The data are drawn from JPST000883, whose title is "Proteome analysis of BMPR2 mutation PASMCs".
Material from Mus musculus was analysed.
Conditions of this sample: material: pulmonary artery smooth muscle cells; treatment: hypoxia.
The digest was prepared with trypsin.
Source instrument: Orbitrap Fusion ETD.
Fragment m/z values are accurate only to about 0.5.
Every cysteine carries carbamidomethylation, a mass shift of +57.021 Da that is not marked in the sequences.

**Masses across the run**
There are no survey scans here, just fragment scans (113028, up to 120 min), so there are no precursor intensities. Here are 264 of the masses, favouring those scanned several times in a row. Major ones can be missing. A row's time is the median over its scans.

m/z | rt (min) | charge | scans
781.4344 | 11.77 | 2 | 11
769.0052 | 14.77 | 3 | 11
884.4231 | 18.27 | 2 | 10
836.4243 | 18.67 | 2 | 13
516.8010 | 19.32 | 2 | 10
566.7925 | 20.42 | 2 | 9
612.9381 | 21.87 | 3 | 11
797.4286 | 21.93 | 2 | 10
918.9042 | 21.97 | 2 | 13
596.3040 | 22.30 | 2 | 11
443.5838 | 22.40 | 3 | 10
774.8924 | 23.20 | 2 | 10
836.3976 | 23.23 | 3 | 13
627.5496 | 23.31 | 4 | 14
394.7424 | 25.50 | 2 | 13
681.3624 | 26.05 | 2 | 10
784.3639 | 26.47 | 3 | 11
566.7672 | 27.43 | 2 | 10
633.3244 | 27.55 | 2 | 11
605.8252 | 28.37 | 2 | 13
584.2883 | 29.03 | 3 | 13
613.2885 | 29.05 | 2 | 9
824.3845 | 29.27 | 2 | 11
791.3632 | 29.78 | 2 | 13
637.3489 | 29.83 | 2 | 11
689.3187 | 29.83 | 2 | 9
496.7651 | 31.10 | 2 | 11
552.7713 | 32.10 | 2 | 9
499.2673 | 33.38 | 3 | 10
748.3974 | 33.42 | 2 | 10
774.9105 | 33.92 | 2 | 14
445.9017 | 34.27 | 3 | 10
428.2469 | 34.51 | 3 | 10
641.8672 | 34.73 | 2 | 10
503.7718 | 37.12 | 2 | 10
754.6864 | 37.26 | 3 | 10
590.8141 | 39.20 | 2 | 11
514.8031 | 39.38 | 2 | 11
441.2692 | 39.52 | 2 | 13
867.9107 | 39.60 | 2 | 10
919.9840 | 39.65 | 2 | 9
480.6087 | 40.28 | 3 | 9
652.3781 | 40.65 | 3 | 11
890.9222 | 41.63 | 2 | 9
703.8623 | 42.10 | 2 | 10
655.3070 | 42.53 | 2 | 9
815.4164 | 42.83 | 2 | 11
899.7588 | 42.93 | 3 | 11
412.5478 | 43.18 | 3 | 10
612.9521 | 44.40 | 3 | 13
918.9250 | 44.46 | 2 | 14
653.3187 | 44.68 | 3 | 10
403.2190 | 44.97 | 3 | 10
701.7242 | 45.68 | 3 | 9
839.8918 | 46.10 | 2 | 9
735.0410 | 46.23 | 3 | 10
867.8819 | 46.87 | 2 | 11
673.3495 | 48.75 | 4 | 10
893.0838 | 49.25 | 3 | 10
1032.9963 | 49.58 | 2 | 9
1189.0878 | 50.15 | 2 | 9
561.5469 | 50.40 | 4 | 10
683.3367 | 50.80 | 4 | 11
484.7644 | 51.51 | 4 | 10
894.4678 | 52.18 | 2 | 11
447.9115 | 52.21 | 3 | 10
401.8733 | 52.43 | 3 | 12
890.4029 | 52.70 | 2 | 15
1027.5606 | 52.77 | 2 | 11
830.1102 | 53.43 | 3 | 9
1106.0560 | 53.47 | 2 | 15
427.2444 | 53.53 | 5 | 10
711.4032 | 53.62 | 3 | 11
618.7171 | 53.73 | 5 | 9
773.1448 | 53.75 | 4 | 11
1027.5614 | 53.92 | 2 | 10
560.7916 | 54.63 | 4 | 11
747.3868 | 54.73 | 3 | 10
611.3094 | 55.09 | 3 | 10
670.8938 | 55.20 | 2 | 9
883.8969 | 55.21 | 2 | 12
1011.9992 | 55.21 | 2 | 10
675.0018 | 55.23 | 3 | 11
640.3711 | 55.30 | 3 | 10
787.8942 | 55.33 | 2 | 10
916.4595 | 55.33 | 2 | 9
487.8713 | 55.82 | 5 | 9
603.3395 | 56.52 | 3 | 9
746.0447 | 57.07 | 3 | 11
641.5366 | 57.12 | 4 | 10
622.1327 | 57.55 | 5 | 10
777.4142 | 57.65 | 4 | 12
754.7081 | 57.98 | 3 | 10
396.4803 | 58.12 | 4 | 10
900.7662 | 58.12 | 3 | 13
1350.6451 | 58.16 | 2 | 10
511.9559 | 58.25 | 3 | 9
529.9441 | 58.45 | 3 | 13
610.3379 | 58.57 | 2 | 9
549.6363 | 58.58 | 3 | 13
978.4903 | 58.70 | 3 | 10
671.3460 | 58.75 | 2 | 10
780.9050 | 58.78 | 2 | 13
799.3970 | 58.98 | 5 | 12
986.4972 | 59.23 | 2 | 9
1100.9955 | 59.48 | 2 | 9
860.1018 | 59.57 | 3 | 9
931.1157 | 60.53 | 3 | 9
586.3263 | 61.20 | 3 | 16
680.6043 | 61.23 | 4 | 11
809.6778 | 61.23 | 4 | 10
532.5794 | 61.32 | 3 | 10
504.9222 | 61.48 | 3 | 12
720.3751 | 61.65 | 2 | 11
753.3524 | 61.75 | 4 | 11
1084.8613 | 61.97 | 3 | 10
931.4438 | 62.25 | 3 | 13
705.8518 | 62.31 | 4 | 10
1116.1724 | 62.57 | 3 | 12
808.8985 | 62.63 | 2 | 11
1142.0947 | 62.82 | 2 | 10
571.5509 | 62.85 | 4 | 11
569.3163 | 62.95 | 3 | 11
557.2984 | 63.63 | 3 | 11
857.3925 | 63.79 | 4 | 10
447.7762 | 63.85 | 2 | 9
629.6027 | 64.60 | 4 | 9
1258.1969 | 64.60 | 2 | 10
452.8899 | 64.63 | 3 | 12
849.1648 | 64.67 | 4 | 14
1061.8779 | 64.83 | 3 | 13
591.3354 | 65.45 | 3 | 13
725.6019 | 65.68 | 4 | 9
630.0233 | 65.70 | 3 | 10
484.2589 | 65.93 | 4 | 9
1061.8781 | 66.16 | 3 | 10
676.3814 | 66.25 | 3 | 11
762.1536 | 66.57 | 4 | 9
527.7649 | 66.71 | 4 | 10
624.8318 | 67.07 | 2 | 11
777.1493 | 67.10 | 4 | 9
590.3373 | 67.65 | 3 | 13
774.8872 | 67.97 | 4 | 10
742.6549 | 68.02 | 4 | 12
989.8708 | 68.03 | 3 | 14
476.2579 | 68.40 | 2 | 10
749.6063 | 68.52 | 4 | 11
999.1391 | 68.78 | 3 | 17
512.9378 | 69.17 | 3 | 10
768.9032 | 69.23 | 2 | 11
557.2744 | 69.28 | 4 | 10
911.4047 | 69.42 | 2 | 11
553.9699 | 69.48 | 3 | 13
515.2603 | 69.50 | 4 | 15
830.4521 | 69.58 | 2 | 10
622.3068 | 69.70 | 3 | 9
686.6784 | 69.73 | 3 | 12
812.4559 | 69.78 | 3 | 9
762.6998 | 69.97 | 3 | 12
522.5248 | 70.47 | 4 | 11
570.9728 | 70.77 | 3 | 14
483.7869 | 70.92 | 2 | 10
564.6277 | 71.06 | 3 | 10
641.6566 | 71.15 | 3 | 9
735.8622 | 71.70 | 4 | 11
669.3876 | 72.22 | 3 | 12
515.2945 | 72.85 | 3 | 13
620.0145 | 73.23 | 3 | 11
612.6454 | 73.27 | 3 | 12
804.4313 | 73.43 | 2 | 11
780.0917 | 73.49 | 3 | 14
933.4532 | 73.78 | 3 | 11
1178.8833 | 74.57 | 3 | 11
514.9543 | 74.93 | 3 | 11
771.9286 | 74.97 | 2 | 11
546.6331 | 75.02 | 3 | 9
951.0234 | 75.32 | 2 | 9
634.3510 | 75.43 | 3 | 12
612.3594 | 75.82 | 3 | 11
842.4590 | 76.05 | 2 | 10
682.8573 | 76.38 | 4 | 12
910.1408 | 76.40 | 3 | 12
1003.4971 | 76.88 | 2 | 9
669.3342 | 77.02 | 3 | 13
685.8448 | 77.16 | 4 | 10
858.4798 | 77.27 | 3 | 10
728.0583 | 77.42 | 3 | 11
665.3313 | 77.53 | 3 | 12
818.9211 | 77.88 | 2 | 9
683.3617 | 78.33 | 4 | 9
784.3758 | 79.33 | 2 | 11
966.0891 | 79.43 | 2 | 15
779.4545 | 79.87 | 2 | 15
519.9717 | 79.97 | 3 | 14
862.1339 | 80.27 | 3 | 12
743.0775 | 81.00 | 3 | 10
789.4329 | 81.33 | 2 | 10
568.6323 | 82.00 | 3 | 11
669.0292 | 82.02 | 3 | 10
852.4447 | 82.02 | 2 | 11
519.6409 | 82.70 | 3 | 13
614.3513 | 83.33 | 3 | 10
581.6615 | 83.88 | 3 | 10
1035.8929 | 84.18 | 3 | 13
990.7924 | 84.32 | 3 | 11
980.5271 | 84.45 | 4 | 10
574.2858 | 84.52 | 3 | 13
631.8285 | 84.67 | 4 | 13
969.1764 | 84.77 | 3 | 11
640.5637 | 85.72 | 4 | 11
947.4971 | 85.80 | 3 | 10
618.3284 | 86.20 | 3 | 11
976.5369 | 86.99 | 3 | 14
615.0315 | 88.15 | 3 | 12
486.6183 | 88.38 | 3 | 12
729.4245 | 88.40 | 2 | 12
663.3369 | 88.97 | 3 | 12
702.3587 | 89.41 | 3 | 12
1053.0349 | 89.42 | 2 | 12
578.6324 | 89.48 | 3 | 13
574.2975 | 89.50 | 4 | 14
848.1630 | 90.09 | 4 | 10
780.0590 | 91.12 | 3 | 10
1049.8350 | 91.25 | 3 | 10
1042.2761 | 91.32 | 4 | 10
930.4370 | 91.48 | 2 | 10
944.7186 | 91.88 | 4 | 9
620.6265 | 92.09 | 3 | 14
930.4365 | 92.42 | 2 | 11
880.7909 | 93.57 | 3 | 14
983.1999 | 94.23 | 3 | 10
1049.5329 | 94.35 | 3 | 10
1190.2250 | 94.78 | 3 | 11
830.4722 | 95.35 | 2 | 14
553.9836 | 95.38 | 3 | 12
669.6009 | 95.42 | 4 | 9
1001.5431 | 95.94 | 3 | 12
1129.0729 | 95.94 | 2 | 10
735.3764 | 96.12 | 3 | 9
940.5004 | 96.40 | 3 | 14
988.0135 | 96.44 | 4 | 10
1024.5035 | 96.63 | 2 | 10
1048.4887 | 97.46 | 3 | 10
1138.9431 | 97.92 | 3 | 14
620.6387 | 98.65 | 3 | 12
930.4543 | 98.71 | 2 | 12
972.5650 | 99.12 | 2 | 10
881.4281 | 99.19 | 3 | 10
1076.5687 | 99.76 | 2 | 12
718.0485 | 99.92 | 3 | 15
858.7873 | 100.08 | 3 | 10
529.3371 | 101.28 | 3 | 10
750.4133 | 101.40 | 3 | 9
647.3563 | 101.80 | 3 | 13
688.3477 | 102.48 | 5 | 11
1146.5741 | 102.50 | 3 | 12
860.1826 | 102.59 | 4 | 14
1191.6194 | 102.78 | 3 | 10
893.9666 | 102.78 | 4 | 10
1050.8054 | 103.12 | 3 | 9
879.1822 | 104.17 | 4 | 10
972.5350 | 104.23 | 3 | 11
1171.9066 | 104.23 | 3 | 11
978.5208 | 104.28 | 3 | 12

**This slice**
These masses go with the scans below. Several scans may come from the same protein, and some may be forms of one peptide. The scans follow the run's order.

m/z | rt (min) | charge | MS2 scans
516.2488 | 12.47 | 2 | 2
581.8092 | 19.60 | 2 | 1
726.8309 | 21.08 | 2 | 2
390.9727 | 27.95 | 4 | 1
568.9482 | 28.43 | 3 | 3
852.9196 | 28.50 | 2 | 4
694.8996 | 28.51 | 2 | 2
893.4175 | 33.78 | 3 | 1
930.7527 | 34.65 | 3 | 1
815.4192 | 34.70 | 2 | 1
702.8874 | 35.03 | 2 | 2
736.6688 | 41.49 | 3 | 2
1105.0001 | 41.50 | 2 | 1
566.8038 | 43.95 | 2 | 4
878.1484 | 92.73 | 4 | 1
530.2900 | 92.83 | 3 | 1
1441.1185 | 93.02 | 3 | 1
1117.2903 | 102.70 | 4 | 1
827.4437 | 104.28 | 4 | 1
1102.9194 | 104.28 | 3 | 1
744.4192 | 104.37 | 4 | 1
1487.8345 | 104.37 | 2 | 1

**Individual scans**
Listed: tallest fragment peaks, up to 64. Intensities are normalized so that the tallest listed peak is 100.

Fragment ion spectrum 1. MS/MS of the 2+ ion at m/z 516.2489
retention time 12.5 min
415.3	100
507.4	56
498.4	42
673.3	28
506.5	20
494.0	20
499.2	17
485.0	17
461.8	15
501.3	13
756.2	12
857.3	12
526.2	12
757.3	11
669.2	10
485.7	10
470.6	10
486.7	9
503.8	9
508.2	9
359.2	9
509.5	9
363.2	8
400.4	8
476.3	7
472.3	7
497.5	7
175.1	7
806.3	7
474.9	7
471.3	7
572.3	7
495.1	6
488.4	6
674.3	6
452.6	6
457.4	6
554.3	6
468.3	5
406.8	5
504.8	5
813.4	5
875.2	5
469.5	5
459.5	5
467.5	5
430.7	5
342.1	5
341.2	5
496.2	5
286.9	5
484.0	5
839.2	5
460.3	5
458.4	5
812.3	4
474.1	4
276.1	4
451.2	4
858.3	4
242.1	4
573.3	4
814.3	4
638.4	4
Peptide: SDRFYSTR 99%
Source protein: Lysosomal-associated transmembrane protein 4A (Laptm4a, Q60961)
Marked peaks: 276.1 [y2+], 341.2 [b3-H2O+], 342.1 [b3-NH3+], 359.2 [b3+], 363.2 [y3+], 415.3 [y6++], 507.4 [p-H2O++], 526.2 [y4+], 669.2 [b5+], 673.3 [y5+], 674.3 [y5+ M+1], 756.2 [b6+], 812.3 [y6-NH3+], 839.2 [b7-H2O+], 857.3 [b7+], 858.3 [b7+ M+1]

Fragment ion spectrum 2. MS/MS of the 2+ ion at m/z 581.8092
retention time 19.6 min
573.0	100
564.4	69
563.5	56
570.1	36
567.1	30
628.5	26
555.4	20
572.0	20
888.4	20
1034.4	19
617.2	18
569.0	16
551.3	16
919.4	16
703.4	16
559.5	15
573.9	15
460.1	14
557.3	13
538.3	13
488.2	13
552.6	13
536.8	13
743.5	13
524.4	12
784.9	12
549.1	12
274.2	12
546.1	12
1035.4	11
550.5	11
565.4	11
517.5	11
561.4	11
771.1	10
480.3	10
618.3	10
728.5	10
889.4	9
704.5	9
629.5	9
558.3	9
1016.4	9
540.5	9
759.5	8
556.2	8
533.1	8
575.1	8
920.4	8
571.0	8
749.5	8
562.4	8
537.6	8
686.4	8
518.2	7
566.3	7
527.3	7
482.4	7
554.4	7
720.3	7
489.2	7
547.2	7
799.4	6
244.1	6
Peptide: KDTDWLKEK 98%
Source protein: Collectin-12 (Colec12, Q8K4Q8)
Marked peaks: 244.1 [b2+], 460.1 [b4+], 517.5 [y4+], 573.0 [p-H2O++], 686.4 [y5-NH3+], 703.4 [y5+], 704.5 [y5+ M+1], 759.5 [b6+], 919.4 [y7+], 920.4 [y7+ M+1], 1016.4 [b8+], 1034.4 [y8+], 1035.4 [y8+ M+1]

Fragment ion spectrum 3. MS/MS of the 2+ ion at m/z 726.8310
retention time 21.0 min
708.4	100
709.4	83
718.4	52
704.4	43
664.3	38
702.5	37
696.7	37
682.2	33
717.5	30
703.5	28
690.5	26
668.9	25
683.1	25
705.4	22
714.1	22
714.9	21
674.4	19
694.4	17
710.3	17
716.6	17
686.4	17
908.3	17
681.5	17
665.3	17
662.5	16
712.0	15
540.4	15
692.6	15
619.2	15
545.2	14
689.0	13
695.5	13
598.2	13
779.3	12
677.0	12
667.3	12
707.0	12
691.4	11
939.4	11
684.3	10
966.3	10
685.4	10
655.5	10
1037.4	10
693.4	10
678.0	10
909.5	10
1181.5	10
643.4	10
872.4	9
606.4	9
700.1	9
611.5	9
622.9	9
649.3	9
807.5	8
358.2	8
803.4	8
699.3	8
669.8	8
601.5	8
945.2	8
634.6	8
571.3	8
Peptide: NSREYEELCPR 90%
Source protein: Fibrillin-1 (Fbn1, Q61554)
Marked peaks: 358.2 [b3+], 545.2 [y4+], 674.4 [y5+], 717.5 [p-H2O++], 779.3 [b6+], 803.4 [y6+], 908.3 [b7+], 909.5 [b7+ M+1], 966.3 [y7+], 1181.5 [b9+]

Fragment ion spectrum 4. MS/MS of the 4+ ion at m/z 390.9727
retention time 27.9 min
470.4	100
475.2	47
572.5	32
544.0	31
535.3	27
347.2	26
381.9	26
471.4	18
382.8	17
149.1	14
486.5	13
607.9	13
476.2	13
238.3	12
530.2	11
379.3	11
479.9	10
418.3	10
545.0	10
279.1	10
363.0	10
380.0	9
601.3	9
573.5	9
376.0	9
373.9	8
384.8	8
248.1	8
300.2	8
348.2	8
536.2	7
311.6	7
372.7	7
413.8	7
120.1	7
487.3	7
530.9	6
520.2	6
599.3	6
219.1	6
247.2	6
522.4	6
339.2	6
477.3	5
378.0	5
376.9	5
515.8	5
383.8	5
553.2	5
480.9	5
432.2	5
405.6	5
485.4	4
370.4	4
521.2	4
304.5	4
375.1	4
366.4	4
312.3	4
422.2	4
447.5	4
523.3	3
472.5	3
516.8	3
Peptide: RGQCVKPLFGAVTK 99%
Source protein: Fibrillin-1 (Fbn1, Q61554)
Marked peaks: 120.1 [imm F], 238.3 [y5++], 248.1 [y2+], 347.2 [y3+], 363.0 [b9+++], 418.3 [y4+], 470.4 [b8++], 475.2 [y5+], 476.2 [y5+ M+1], 530.2 [y10++], 544.0 [b9++], 572.5 [b10++], 601.3 [b5+], 607.9 [b11++]

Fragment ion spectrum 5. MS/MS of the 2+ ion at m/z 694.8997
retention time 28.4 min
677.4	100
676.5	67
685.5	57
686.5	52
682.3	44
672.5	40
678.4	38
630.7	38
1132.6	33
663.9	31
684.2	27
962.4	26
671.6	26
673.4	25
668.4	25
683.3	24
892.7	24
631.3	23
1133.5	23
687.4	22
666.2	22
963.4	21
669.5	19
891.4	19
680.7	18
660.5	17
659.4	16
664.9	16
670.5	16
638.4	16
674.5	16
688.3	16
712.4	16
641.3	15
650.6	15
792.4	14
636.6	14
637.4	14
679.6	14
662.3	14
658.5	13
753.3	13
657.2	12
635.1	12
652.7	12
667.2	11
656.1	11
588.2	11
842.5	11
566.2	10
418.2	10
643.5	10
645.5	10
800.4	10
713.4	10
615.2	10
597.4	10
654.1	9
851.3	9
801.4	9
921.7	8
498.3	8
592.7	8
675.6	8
Peptide: KKGIAVDYLPER 99%
Source protein: Prolyl 4-hydroxylase subunit alpha-1 (P4ha1, Q60715)
Marked peaks: 498.3 [b5+], 597.4 [b6+], 630.7 [y11++], 677.4 [y5+], 678.4 [y5+ M+1], 685.5 [p-H2O++], 712.4 [b7+], 792.4 [y6+], 891.4 [y7+], 962.4 [y8+], 963.4 [y8+ M+1], 1132.6 [y10+], 1133.5 [y10+ M+1]

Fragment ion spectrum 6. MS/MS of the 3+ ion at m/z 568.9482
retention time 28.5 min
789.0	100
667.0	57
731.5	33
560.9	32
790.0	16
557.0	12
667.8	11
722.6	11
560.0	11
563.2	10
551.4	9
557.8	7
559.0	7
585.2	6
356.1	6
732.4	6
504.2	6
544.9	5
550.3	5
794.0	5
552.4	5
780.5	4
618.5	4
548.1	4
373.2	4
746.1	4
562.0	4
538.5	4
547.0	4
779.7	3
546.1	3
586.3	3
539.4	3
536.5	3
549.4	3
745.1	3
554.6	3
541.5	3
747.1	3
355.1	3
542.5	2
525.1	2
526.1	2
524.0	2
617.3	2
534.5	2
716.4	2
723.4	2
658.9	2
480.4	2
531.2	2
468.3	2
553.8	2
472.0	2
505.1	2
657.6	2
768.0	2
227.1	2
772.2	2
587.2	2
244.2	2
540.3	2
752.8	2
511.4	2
Peptide: KDEPDAFRELGTGNR 99%
Source protein: Prolyl 4-hydroxylase subunit alpha-1 (P4ha1, Q60715)
Marked peaks: 355.1 [b3-H2O+], 373.2 [b3+], 504.2 [y5+], 505.1 [y5+ M+1], 560.9 [y10++], 563.2 [p-H2O+++], 585.2 [b5+], 586.3 [b5+ M+1], 617.3 [y6+], 667.0 [y12++], 722.6 [y13-H2O++], 731.5 [y13++], 789.0 [y14++]

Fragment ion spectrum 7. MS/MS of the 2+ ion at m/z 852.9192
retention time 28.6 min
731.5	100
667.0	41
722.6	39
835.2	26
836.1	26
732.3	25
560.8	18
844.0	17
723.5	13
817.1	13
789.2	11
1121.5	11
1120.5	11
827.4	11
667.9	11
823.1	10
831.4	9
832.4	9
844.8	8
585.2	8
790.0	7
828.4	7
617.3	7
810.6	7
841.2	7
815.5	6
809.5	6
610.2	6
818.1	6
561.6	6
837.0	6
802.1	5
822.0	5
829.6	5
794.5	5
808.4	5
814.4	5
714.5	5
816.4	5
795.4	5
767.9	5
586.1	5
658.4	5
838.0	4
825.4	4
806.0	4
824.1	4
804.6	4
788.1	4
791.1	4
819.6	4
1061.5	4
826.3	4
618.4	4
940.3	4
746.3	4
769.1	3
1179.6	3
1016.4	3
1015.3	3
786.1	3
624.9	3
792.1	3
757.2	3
The same neutral mass as scan 6, at another charge and at about the same time. The peaks in common include that scan's b5+, y6+, y10++, y12++, y13++ and y14++.
Peptide: KDEPDAFRELGTGNR 99%
Source protein: Prolyl 4-hydroxylase subunit alpha-1 (P4ha1, Q60715)
Marked peaks: 560.8 [y10++], 585.2 [b5+], 617.3 [y6+], 667.0 [y12++], 722.6 [y13-H2O++], 731.5 [y13++], 746.3 [y7+], 789.2 [y14++], 844.0 [p-H2O++], 1120.5 [y10+]

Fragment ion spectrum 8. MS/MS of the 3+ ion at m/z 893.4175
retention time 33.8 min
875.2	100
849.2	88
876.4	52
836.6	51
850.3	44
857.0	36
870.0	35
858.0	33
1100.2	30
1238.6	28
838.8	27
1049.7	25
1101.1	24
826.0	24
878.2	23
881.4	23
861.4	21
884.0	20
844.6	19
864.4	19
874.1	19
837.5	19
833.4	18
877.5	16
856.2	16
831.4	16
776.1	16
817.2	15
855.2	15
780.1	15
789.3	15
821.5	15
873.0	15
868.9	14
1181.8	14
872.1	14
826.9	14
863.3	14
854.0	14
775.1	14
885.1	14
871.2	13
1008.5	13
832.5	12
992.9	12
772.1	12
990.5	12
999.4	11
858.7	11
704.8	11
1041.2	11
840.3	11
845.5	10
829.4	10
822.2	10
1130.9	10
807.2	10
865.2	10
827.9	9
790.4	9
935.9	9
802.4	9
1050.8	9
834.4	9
Peptide: MANYTNLTQGAKEHEEAENITEGK 99%
Source protein: Solute carrier family 12 member 6 (Slc12a6, Q924N4)
Marked peaks: 821.5 [y15++], 861.4 [y8+], 935.9 [y17++ or b17-H2O++], 990.5 [y9+], 1049.7 [y19++], 1100.2 [y20++], 1181.8 [y21++]

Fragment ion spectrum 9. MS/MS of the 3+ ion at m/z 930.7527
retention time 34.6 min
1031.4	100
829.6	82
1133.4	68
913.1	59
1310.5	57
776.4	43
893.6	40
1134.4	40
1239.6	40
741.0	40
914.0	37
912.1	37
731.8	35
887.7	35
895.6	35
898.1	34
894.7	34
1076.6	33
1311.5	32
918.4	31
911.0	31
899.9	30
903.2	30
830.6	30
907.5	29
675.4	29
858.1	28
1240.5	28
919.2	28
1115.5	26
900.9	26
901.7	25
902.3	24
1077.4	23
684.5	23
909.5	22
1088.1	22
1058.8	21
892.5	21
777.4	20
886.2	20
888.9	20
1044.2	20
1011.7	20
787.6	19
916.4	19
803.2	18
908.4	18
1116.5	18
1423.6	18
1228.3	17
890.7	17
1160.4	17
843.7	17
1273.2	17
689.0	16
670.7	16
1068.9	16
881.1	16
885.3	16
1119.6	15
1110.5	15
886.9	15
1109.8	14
Peptide: ETETQDRGSEPHLAYCLQQEGDRA 90%
Source protein: Sphingomyelin phosphodiesterase 2 (Smpd2, O70572)
Marked peaks: 675.4 [y6+ or b12-H2O++], 684.5 [b12++], 741.0 [b13++], 776.4 [b14++], 803.2 [y7+], 829.6 [y14++], 858.1 [b15++], 916.4 [y8+], 1044.2 [y18++], 1058.8 [b18++], 1076.6 [y9+], 1077.4 [y9+ M+1], 1115.5 [b10-H2O+], 1116.5 [b10-H2O+ M+1], 1133.4 [b10+], 1134.4 [b10+ M+1], 1239.6 [y10+], 1240.5 [y10+ M+1], 1273.2 [b22++], 1310.5 [y11+], 1311.5 [y11+ M+1], 1423.6 [y12+]

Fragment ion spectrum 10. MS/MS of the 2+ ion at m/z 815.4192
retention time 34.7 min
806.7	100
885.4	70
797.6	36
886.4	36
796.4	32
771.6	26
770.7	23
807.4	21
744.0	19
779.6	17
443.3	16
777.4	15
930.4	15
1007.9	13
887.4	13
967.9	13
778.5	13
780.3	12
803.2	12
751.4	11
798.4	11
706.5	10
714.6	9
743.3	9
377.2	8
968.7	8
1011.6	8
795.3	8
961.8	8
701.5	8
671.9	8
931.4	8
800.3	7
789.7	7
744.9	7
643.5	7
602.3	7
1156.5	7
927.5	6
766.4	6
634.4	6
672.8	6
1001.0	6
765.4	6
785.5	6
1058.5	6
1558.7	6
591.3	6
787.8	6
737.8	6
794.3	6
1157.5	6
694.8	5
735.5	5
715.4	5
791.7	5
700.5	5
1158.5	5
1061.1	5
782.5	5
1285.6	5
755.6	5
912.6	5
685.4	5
Peptide: QLESNKIPEVDMAR 90%
Source protein: Prosaposin (Psap, Q61207)
Marked peaks: 377.2 [y3+], 591.3 [y5+], 694.8 [y12++], 700.5 [b6+], 751.4 [y13++], 785.5 [a7+], 795.3 [b7-H2O+], 796.4 [b7-NH3+], 800.3 [y7-NH3+], 806.7 [p-H2O++], 912.6 [y8-H2O+], 930.4 [y8+], 931.4 [y8+ M+1], 1011.6 [a9+], 1058.5 [y9+]

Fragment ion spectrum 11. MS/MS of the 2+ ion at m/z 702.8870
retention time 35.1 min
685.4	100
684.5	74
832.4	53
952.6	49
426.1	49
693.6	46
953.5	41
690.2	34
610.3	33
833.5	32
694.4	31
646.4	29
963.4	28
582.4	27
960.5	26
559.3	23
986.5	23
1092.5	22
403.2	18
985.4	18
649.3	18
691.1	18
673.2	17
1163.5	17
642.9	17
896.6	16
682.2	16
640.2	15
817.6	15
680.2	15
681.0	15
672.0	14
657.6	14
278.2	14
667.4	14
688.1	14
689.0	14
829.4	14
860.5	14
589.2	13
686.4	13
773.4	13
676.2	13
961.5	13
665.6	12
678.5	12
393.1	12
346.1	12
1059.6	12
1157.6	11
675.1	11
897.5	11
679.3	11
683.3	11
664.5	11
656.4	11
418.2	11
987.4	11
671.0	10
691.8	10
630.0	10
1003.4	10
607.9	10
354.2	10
Peptide: GQCVKPLFGAVTK 99%
Source protein: Fibrillin-1 (Fbn1, Q61554)
Marked peaks: 346.1 [b3+], 418.2 [y4+], 610.3 [y11++], 693.6 [p-H2O++], 832.4 [y8+], 833.5 [y8+ M+1], 960.5 [y9+], 961.5 [y9+ M+1], 1059.6 [y10+], 1157.6 [b11+]

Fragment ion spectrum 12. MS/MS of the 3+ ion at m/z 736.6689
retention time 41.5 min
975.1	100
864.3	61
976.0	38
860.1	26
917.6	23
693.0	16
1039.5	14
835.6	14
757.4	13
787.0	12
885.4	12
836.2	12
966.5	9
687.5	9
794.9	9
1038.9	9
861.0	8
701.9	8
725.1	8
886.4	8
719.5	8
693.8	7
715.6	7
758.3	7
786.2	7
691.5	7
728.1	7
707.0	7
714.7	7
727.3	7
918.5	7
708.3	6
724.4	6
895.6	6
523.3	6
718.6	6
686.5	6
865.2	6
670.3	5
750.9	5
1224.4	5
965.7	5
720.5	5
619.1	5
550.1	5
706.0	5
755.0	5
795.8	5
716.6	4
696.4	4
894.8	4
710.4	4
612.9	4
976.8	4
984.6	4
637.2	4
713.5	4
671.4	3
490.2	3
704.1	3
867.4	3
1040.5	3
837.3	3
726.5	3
Peptide: MKDDFAEEEEVQSFGYKR 99%
Source protein: Collectin-12 (Colec12, Q8K4Q8)
Marked peaks: 490.2 [b4+], 523.3 [y4+], 637.2 [b5+], 670.3 [y5+], 686.5 [y11++], 693.0 [y17+++], 708.3 [b6+], 726.5 [b12++], 750.9 [y12++], 757.4 [y6+], 758.3 [y6+ M+1], 860.1 [y14++], 867.4 [y7-H2O+], 885.4 [y7+], 886.4 [y7+ M+1], 917.6 [y15++], 966.5 [b8+ or y8-H2O+], 975.1 [y16++], 984.6 [y8+], 1038.9 [y17++], 1224.4 [b10+]

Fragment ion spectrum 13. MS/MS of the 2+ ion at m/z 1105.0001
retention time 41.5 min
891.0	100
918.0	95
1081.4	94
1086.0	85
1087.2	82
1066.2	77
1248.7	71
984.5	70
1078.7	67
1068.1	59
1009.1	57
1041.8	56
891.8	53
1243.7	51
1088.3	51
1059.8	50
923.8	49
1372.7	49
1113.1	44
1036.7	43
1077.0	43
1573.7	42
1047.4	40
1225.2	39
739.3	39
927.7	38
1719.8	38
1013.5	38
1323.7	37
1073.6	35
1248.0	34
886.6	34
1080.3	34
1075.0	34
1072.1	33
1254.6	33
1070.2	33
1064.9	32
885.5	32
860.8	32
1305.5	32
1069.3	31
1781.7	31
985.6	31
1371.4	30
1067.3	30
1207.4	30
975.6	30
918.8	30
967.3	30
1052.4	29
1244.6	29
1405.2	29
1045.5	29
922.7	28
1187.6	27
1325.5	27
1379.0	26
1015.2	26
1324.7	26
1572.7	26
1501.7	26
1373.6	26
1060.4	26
Peptide: MKDDFAEEEEVQ[+0.9840]SFGYKR 55%
Source protein: Collectin-12 (Colec12, Q8K4Q8), if the peptide is right
Marked peaks: 886.6 [y7+], 918.0 [y15++], 975.6 [y16++], 1207.4 [b10-NH3+], 1243.7 [y10+], 1244.6 [y10+ M+1], 1323.7 [b11+], 1324.7 [b11+ M+1], 1372.7 [y11+], 1373.6 [y11+ M+1], 1501.7 [y12+], 1572.7 [y13+], 1719.8 [y14+]

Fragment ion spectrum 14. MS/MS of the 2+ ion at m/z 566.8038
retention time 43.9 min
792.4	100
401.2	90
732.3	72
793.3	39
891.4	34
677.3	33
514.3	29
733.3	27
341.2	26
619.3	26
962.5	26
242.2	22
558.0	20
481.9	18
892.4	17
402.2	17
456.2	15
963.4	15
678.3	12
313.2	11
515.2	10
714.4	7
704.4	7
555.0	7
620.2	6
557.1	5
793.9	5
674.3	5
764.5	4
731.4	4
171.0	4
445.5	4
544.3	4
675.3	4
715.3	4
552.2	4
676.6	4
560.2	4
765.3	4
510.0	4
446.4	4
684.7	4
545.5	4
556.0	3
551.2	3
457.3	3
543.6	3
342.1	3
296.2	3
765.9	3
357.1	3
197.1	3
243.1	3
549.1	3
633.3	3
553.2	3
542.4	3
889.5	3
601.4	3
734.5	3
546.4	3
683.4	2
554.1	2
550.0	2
Relative to scan 5, this peptide measures about 256.19 Da lighter. The peaks in common include that scan's y5+, y6+, y7+ and y8+. Moved by the same mass: that scan's b5+ to 242.2 (b3+ here), b6+ to 341.2 (b4+ here), b7+ to 456.2 (b5+ here).
Peptide: GIAVDYLPER 99%
Source protein: Prolyl 4-hydroxylase subunit alpha-1 (P4ha1, Q60715)
Marked peaks: 242.2 [b3+], 313.2 [a4+], 341.2 [b4+], 401.2 [y3+], 402.2 [y3+ M+1], 456.2 [b5+], 457.3 [b5+ M+1], 481.9 [y8++], 514.3 [y4+], 515.2 [y4+ M+1], 558.0 [p-H2O++], 619.3 [b6+], 620.2 [b6+ M+1], 677.3 [y5+], 678.3 [y5+ M+1], 704.4 [a7+], 714.4 [b7-H2O+], 715.3 [b7-H2O+ M+1], 732.3 [b7+], 733.3 [b7+ M+1], 792.4 [y6+], 793.3 [y6+ M+1], 891.4 [y7+], 892.4 [y7+ M+1], 962.5 [y8+], 963.4 [y8+ M+1]

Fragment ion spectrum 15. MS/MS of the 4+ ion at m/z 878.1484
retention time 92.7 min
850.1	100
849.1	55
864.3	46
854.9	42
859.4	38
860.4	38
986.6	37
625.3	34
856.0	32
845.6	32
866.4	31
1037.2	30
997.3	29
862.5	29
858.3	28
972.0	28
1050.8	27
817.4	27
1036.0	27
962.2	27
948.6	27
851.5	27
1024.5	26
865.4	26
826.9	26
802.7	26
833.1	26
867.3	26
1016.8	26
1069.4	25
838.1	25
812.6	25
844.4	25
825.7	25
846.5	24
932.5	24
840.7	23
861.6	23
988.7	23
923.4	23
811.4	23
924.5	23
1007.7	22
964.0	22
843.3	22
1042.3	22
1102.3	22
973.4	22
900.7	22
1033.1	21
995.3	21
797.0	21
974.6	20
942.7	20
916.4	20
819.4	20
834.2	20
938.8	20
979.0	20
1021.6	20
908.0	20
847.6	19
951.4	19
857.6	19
Peptide: not identified

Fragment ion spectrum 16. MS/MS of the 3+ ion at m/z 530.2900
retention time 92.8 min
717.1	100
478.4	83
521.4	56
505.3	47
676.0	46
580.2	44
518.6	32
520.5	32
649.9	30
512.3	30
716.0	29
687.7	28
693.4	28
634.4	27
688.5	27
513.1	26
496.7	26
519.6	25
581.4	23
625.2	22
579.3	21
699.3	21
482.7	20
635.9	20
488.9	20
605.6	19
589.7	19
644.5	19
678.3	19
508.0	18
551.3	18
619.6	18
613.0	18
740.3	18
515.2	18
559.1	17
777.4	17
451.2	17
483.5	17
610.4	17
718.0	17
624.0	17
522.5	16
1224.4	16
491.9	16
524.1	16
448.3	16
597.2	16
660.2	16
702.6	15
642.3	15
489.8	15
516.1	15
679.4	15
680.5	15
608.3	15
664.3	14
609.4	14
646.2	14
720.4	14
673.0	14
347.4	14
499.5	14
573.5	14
Peptide: GVPEELTGLLEYLR 90%
Source protein: Transient receptor potential cation channel subfamily V member 2 (Trpv2, Q9WTR1)
Marked peaks: 347.4 [y5++], 451.2 [y3+], 482.7 [y8++], 505.3 [b10++], 512.3 [b5+], 580.2 [y4+], 625.2 [b6+], 693.4 [y5+], 717.1 [y12++]

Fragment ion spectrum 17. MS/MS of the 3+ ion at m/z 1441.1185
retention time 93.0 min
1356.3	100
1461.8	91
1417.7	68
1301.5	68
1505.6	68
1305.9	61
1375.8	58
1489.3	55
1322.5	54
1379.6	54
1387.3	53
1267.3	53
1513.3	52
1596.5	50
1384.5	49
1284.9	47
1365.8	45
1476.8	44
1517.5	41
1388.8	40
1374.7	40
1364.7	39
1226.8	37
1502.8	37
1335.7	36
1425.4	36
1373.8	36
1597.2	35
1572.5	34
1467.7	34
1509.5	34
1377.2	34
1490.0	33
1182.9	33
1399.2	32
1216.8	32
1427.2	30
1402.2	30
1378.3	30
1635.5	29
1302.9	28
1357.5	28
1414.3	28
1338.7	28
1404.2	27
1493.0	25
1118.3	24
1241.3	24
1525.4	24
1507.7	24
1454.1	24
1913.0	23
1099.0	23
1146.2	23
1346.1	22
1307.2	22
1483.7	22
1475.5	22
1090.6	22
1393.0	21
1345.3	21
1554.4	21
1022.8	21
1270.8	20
Peptide: no confident match

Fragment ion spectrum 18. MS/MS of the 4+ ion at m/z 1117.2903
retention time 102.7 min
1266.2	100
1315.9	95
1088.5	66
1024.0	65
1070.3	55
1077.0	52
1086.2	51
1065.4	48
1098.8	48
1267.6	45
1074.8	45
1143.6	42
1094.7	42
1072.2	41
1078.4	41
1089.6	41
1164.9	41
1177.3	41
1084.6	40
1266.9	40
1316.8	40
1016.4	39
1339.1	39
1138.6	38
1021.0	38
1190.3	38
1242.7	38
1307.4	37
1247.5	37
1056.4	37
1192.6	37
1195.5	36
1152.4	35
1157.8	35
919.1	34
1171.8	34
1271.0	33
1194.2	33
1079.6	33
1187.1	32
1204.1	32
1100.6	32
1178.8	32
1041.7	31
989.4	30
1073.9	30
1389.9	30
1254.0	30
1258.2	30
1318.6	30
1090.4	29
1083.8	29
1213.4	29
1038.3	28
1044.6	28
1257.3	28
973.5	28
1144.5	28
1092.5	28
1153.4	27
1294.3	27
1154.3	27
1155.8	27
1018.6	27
Peptide: TVEAIRELNEYLEQFVGDQEAWHELAELYINEHDYAK with an M+1 precursor 60%
Source protein: ER membrane protein complex subunit 2 (Emc2, Q9CRD2), if the peptide is right
Marked peaks: 989.4 [y8+], 1152.4 [y9+], 1153.4 [y9+ M+1], 1155.8 [b10+], 1266.2 [y21++ or y31+++], 1315.9 [y22++], 1318.6 [b11+]

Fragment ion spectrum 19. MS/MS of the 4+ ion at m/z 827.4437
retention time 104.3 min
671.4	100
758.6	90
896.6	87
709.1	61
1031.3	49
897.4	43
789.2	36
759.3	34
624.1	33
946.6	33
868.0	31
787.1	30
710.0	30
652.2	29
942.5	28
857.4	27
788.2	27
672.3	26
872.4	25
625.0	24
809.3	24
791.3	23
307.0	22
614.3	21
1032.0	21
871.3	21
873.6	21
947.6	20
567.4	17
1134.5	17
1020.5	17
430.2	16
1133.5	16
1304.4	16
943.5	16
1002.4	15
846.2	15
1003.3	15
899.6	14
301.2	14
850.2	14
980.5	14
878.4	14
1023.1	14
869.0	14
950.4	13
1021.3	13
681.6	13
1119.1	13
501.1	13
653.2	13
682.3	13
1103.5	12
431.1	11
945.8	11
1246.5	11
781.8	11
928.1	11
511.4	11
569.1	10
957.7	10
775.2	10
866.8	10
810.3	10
Peptide: CSMLSSVLAALIGIVGSAYCVIVASLGLAEGPK 99%
Source protein: Transmembrane 4 L6 family member 1 (Tm4sf1, Q64302)
Marked peaks: 301.2 [y3+], 430.2 [y4+], 501.1 [y5+], 614.3 [y6+], 624.1 [b12++], 671.4 [y7+], 672.3 [y7+ M+1], 709.1 [b14++], 758.6 [b15++], 787.1 [b16++], 789.2 [y15++], 868.0 [y17++], 871.3 [y9+], 878.4 [b8+], 896.6 [y18++], 942.5 [y10+], 943.5 [y10+ M+1], 1002.4 [b10-H2O+ or y20++], 1020.5 [b10+], 1021.3 [b10+ M+1], 1031.3 [y21++], 1133.5 [b11+ or b22++], 1246.5 [b12+]

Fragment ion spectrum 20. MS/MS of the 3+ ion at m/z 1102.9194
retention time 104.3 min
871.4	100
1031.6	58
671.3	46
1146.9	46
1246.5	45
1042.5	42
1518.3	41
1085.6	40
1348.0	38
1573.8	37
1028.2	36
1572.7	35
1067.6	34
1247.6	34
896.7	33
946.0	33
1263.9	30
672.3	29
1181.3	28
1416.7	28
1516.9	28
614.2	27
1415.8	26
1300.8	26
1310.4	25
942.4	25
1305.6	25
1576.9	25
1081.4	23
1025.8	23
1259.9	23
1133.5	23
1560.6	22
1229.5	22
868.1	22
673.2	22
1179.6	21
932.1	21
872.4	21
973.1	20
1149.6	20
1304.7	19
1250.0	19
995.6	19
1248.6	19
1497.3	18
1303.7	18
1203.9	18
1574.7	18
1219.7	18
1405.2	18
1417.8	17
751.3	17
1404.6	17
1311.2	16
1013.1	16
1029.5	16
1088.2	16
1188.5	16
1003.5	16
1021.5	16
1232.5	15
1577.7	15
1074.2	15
The same neutral mass as scan 19, at another charge and at about the same time. Recurring here: that scan's b12+, y6+, y7+, y9+, y10+, y17++ and y18++.
Peptide: CSMLSSVLAALIGIVGSAYCVIVASLGLAEGPK 90%
Source protein: Transmembrane 4 L6 family member 1 (Tm4sf1, Q64302)
Marked peaks: 614.2 [y6+], 671.3 [y7+], 868.1 [y17++], 871.4 [y9+], 872.4 [y9+ M+1], 896.7 [y18++], 942.4 [y10+], 946.0 [y19++], 1133.5 [b11+], 1179.6 [y24++], 1246.5 [b12+], 1247.6 [b12+ M+1], 1303.7 [b13+], 1416.7 [b14+], 1417.8 [b14+ M+1], 1572.7 [b16+], 1573.8 [y32++], 1576.9 [y15+], 1577.7 [y15+ M+1]

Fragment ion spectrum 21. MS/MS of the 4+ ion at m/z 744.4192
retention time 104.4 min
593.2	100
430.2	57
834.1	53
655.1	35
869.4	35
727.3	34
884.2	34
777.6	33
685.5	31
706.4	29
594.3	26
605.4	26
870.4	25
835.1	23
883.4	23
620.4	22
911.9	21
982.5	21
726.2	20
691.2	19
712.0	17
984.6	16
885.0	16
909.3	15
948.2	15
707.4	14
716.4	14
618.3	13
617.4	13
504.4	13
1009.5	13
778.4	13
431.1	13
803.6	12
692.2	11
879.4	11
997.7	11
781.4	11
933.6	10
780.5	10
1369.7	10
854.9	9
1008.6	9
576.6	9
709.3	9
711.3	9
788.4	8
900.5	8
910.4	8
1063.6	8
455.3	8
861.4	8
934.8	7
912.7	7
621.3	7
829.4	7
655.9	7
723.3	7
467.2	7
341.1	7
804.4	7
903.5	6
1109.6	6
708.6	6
Peptide: MLDFAIFAVTFLLALVGAVLYLYPASR 99%
Source protein: Cytochrome P450 20A1 (Cyp20a1, Q8BKE6)
Marked peaks: 430.2 [y4+], 431.1 [y4+ M+1], 455.3 [b8++], 593.2 [y5+], 594.3 [y5+ M+1], 605.4 [y11++], 655.1 [y12++], 685.5 [b12++], 691.2 [b6+], 706.4 [y6+], 707.4 [y6+ M+1], 711.3 [y13++], 777.6 [b14++], 803.6 [y15++], 834.1 [b15++], 869.4 [y7+], 870.4 [y7+ M+1], 883.4 [b16++], 909.3 [b8+], 910.4 [b8+ M+1], 911.9 [b17++], 933.6 [y17++], 982.5 [y8+], 984.6 [y18++], 1008.6 [b9+], 1063.6 [y9-H2O+], 1109.6 [b10+], 1369.7 [b12+]

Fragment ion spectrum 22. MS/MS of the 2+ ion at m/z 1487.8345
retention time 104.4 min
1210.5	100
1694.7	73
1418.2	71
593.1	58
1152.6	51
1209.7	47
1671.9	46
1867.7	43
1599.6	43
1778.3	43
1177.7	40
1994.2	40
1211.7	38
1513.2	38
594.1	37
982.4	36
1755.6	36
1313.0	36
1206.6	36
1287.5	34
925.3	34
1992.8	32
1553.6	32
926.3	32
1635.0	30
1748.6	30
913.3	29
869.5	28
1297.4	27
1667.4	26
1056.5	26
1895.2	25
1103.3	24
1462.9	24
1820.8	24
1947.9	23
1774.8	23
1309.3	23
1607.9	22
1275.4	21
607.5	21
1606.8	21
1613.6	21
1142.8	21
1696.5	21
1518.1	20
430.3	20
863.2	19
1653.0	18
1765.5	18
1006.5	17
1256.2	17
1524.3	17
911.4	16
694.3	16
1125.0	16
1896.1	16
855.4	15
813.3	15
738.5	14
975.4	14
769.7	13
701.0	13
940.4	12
Same neutral mass as scan 21, in a different charge state and at about the same time. The peaks in common include that scan's y4+, y5+, y7+ and y8+.
Peptide: MLDFAIFAVTFLLALVGAVLYLYPASR 90%
Source protein: Cytochrome P450 20A1 (Cyp20a1, Q8BKE6)
Marked peaks: 430.3 [y4+], 593.1 [y5+], 869.5 [y7+], 982.4 [y8+], 1142.8 [y21++], 1152.6 [y10+], 1209.7 [y11+], 1553.6 [b14+], 1992.8 [b19+]

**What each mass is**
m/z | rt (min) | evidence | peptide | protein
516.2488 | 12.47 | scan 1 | SDRFYSTR | Laptm4a
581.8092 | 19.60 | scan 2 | KDTDWLKEK | Colec12
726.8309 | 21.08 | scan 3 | NSREYEELCPR | Fbn1
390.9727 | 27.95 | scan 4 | RGQCVKPLFGAVTK | Fbn1
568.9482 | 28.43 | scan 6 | KDEPDAFRELGTGNR | P4ha1
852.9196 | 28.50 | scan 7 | KDEPDAFRELGTGNR | P4ha1
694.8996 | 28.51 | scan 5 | KKGIAVDYLPER | P4ha1
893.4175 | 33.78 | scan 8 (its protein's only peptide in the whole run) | MANYTNLTQGAKEHEEAENITEGK | Slc12a6 (rests on one peptide)
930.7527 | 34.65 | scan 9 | ETETQDRGSEPHLAYCLQQEGDRA | Smpd2
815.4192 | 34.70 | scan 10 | QLESNKIPEVDMAR | Psap
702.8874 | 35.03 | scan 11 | GQCVKPLFGAVTK | Fbn1
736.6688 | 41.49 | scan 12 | MKDDFAEEEEVQSFGYKR | Colec12
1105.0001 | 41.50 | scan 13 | MKDDFAEEEEVQ[+0.9840]SFGYKR (uncertain) | Colec12, if the peptide is right
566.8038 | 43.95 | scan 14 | GIAVDYLPER | P4ha1
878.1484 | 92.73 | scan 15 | unassigned | -
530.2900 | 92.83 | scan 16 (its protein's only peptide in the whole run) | GVPEELTGLLEYLR | Trpv2 (rests on one peptide)
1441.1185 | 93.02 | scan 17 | unassigned | -
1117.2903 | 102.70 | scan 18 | TVEAIRELNEYLEQFVGDQEAWHELAELYINEHDYAK with an M+1 precursor (uncertain) | Emc2, if the peptide is right
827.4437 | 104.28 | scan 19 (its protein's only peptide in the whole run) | CSMLSSVLAALIGIVGSAYCVIVASLGLAEGPK | Tm4sf1 (rests on one peptide)
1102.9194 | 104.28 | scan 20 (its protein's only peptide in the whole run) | CSMLSSVLAALIGIVGSAYCVIVASLGLAEGPK | Tm4sf1 (rests on one peptide)
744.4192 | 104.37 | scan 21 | MLDFAIFAVTFLLALVGAVLYLYPASR | Cyp20a1
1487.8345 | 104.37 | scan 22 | MLDFAIFAVTFLLALVGAVLYLYPASR | Cyp20a1

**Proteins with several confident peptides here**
- Scans 2 and 12: 2 peptides of Collectin-12 (Colec12, Q8K4Q8). These scans cover residues 1-18 and 253-261 of its 742 residues. Scan 13 may belong here too.
- Scans 3, 4 and 11: 3 peptides of Fibrillin-1 (Fbn1, Q61554). These scans cover residues 669-682 and 1002-1012 of its 2873 residues.
- Scans 5, 6, 7 and 14: 3 peptides of Prolyl 4-hydroxylase subunit alpha-1 (P4ha1, Q60715). These scans cover residues 275-286 and 435-449 of its 534 residues.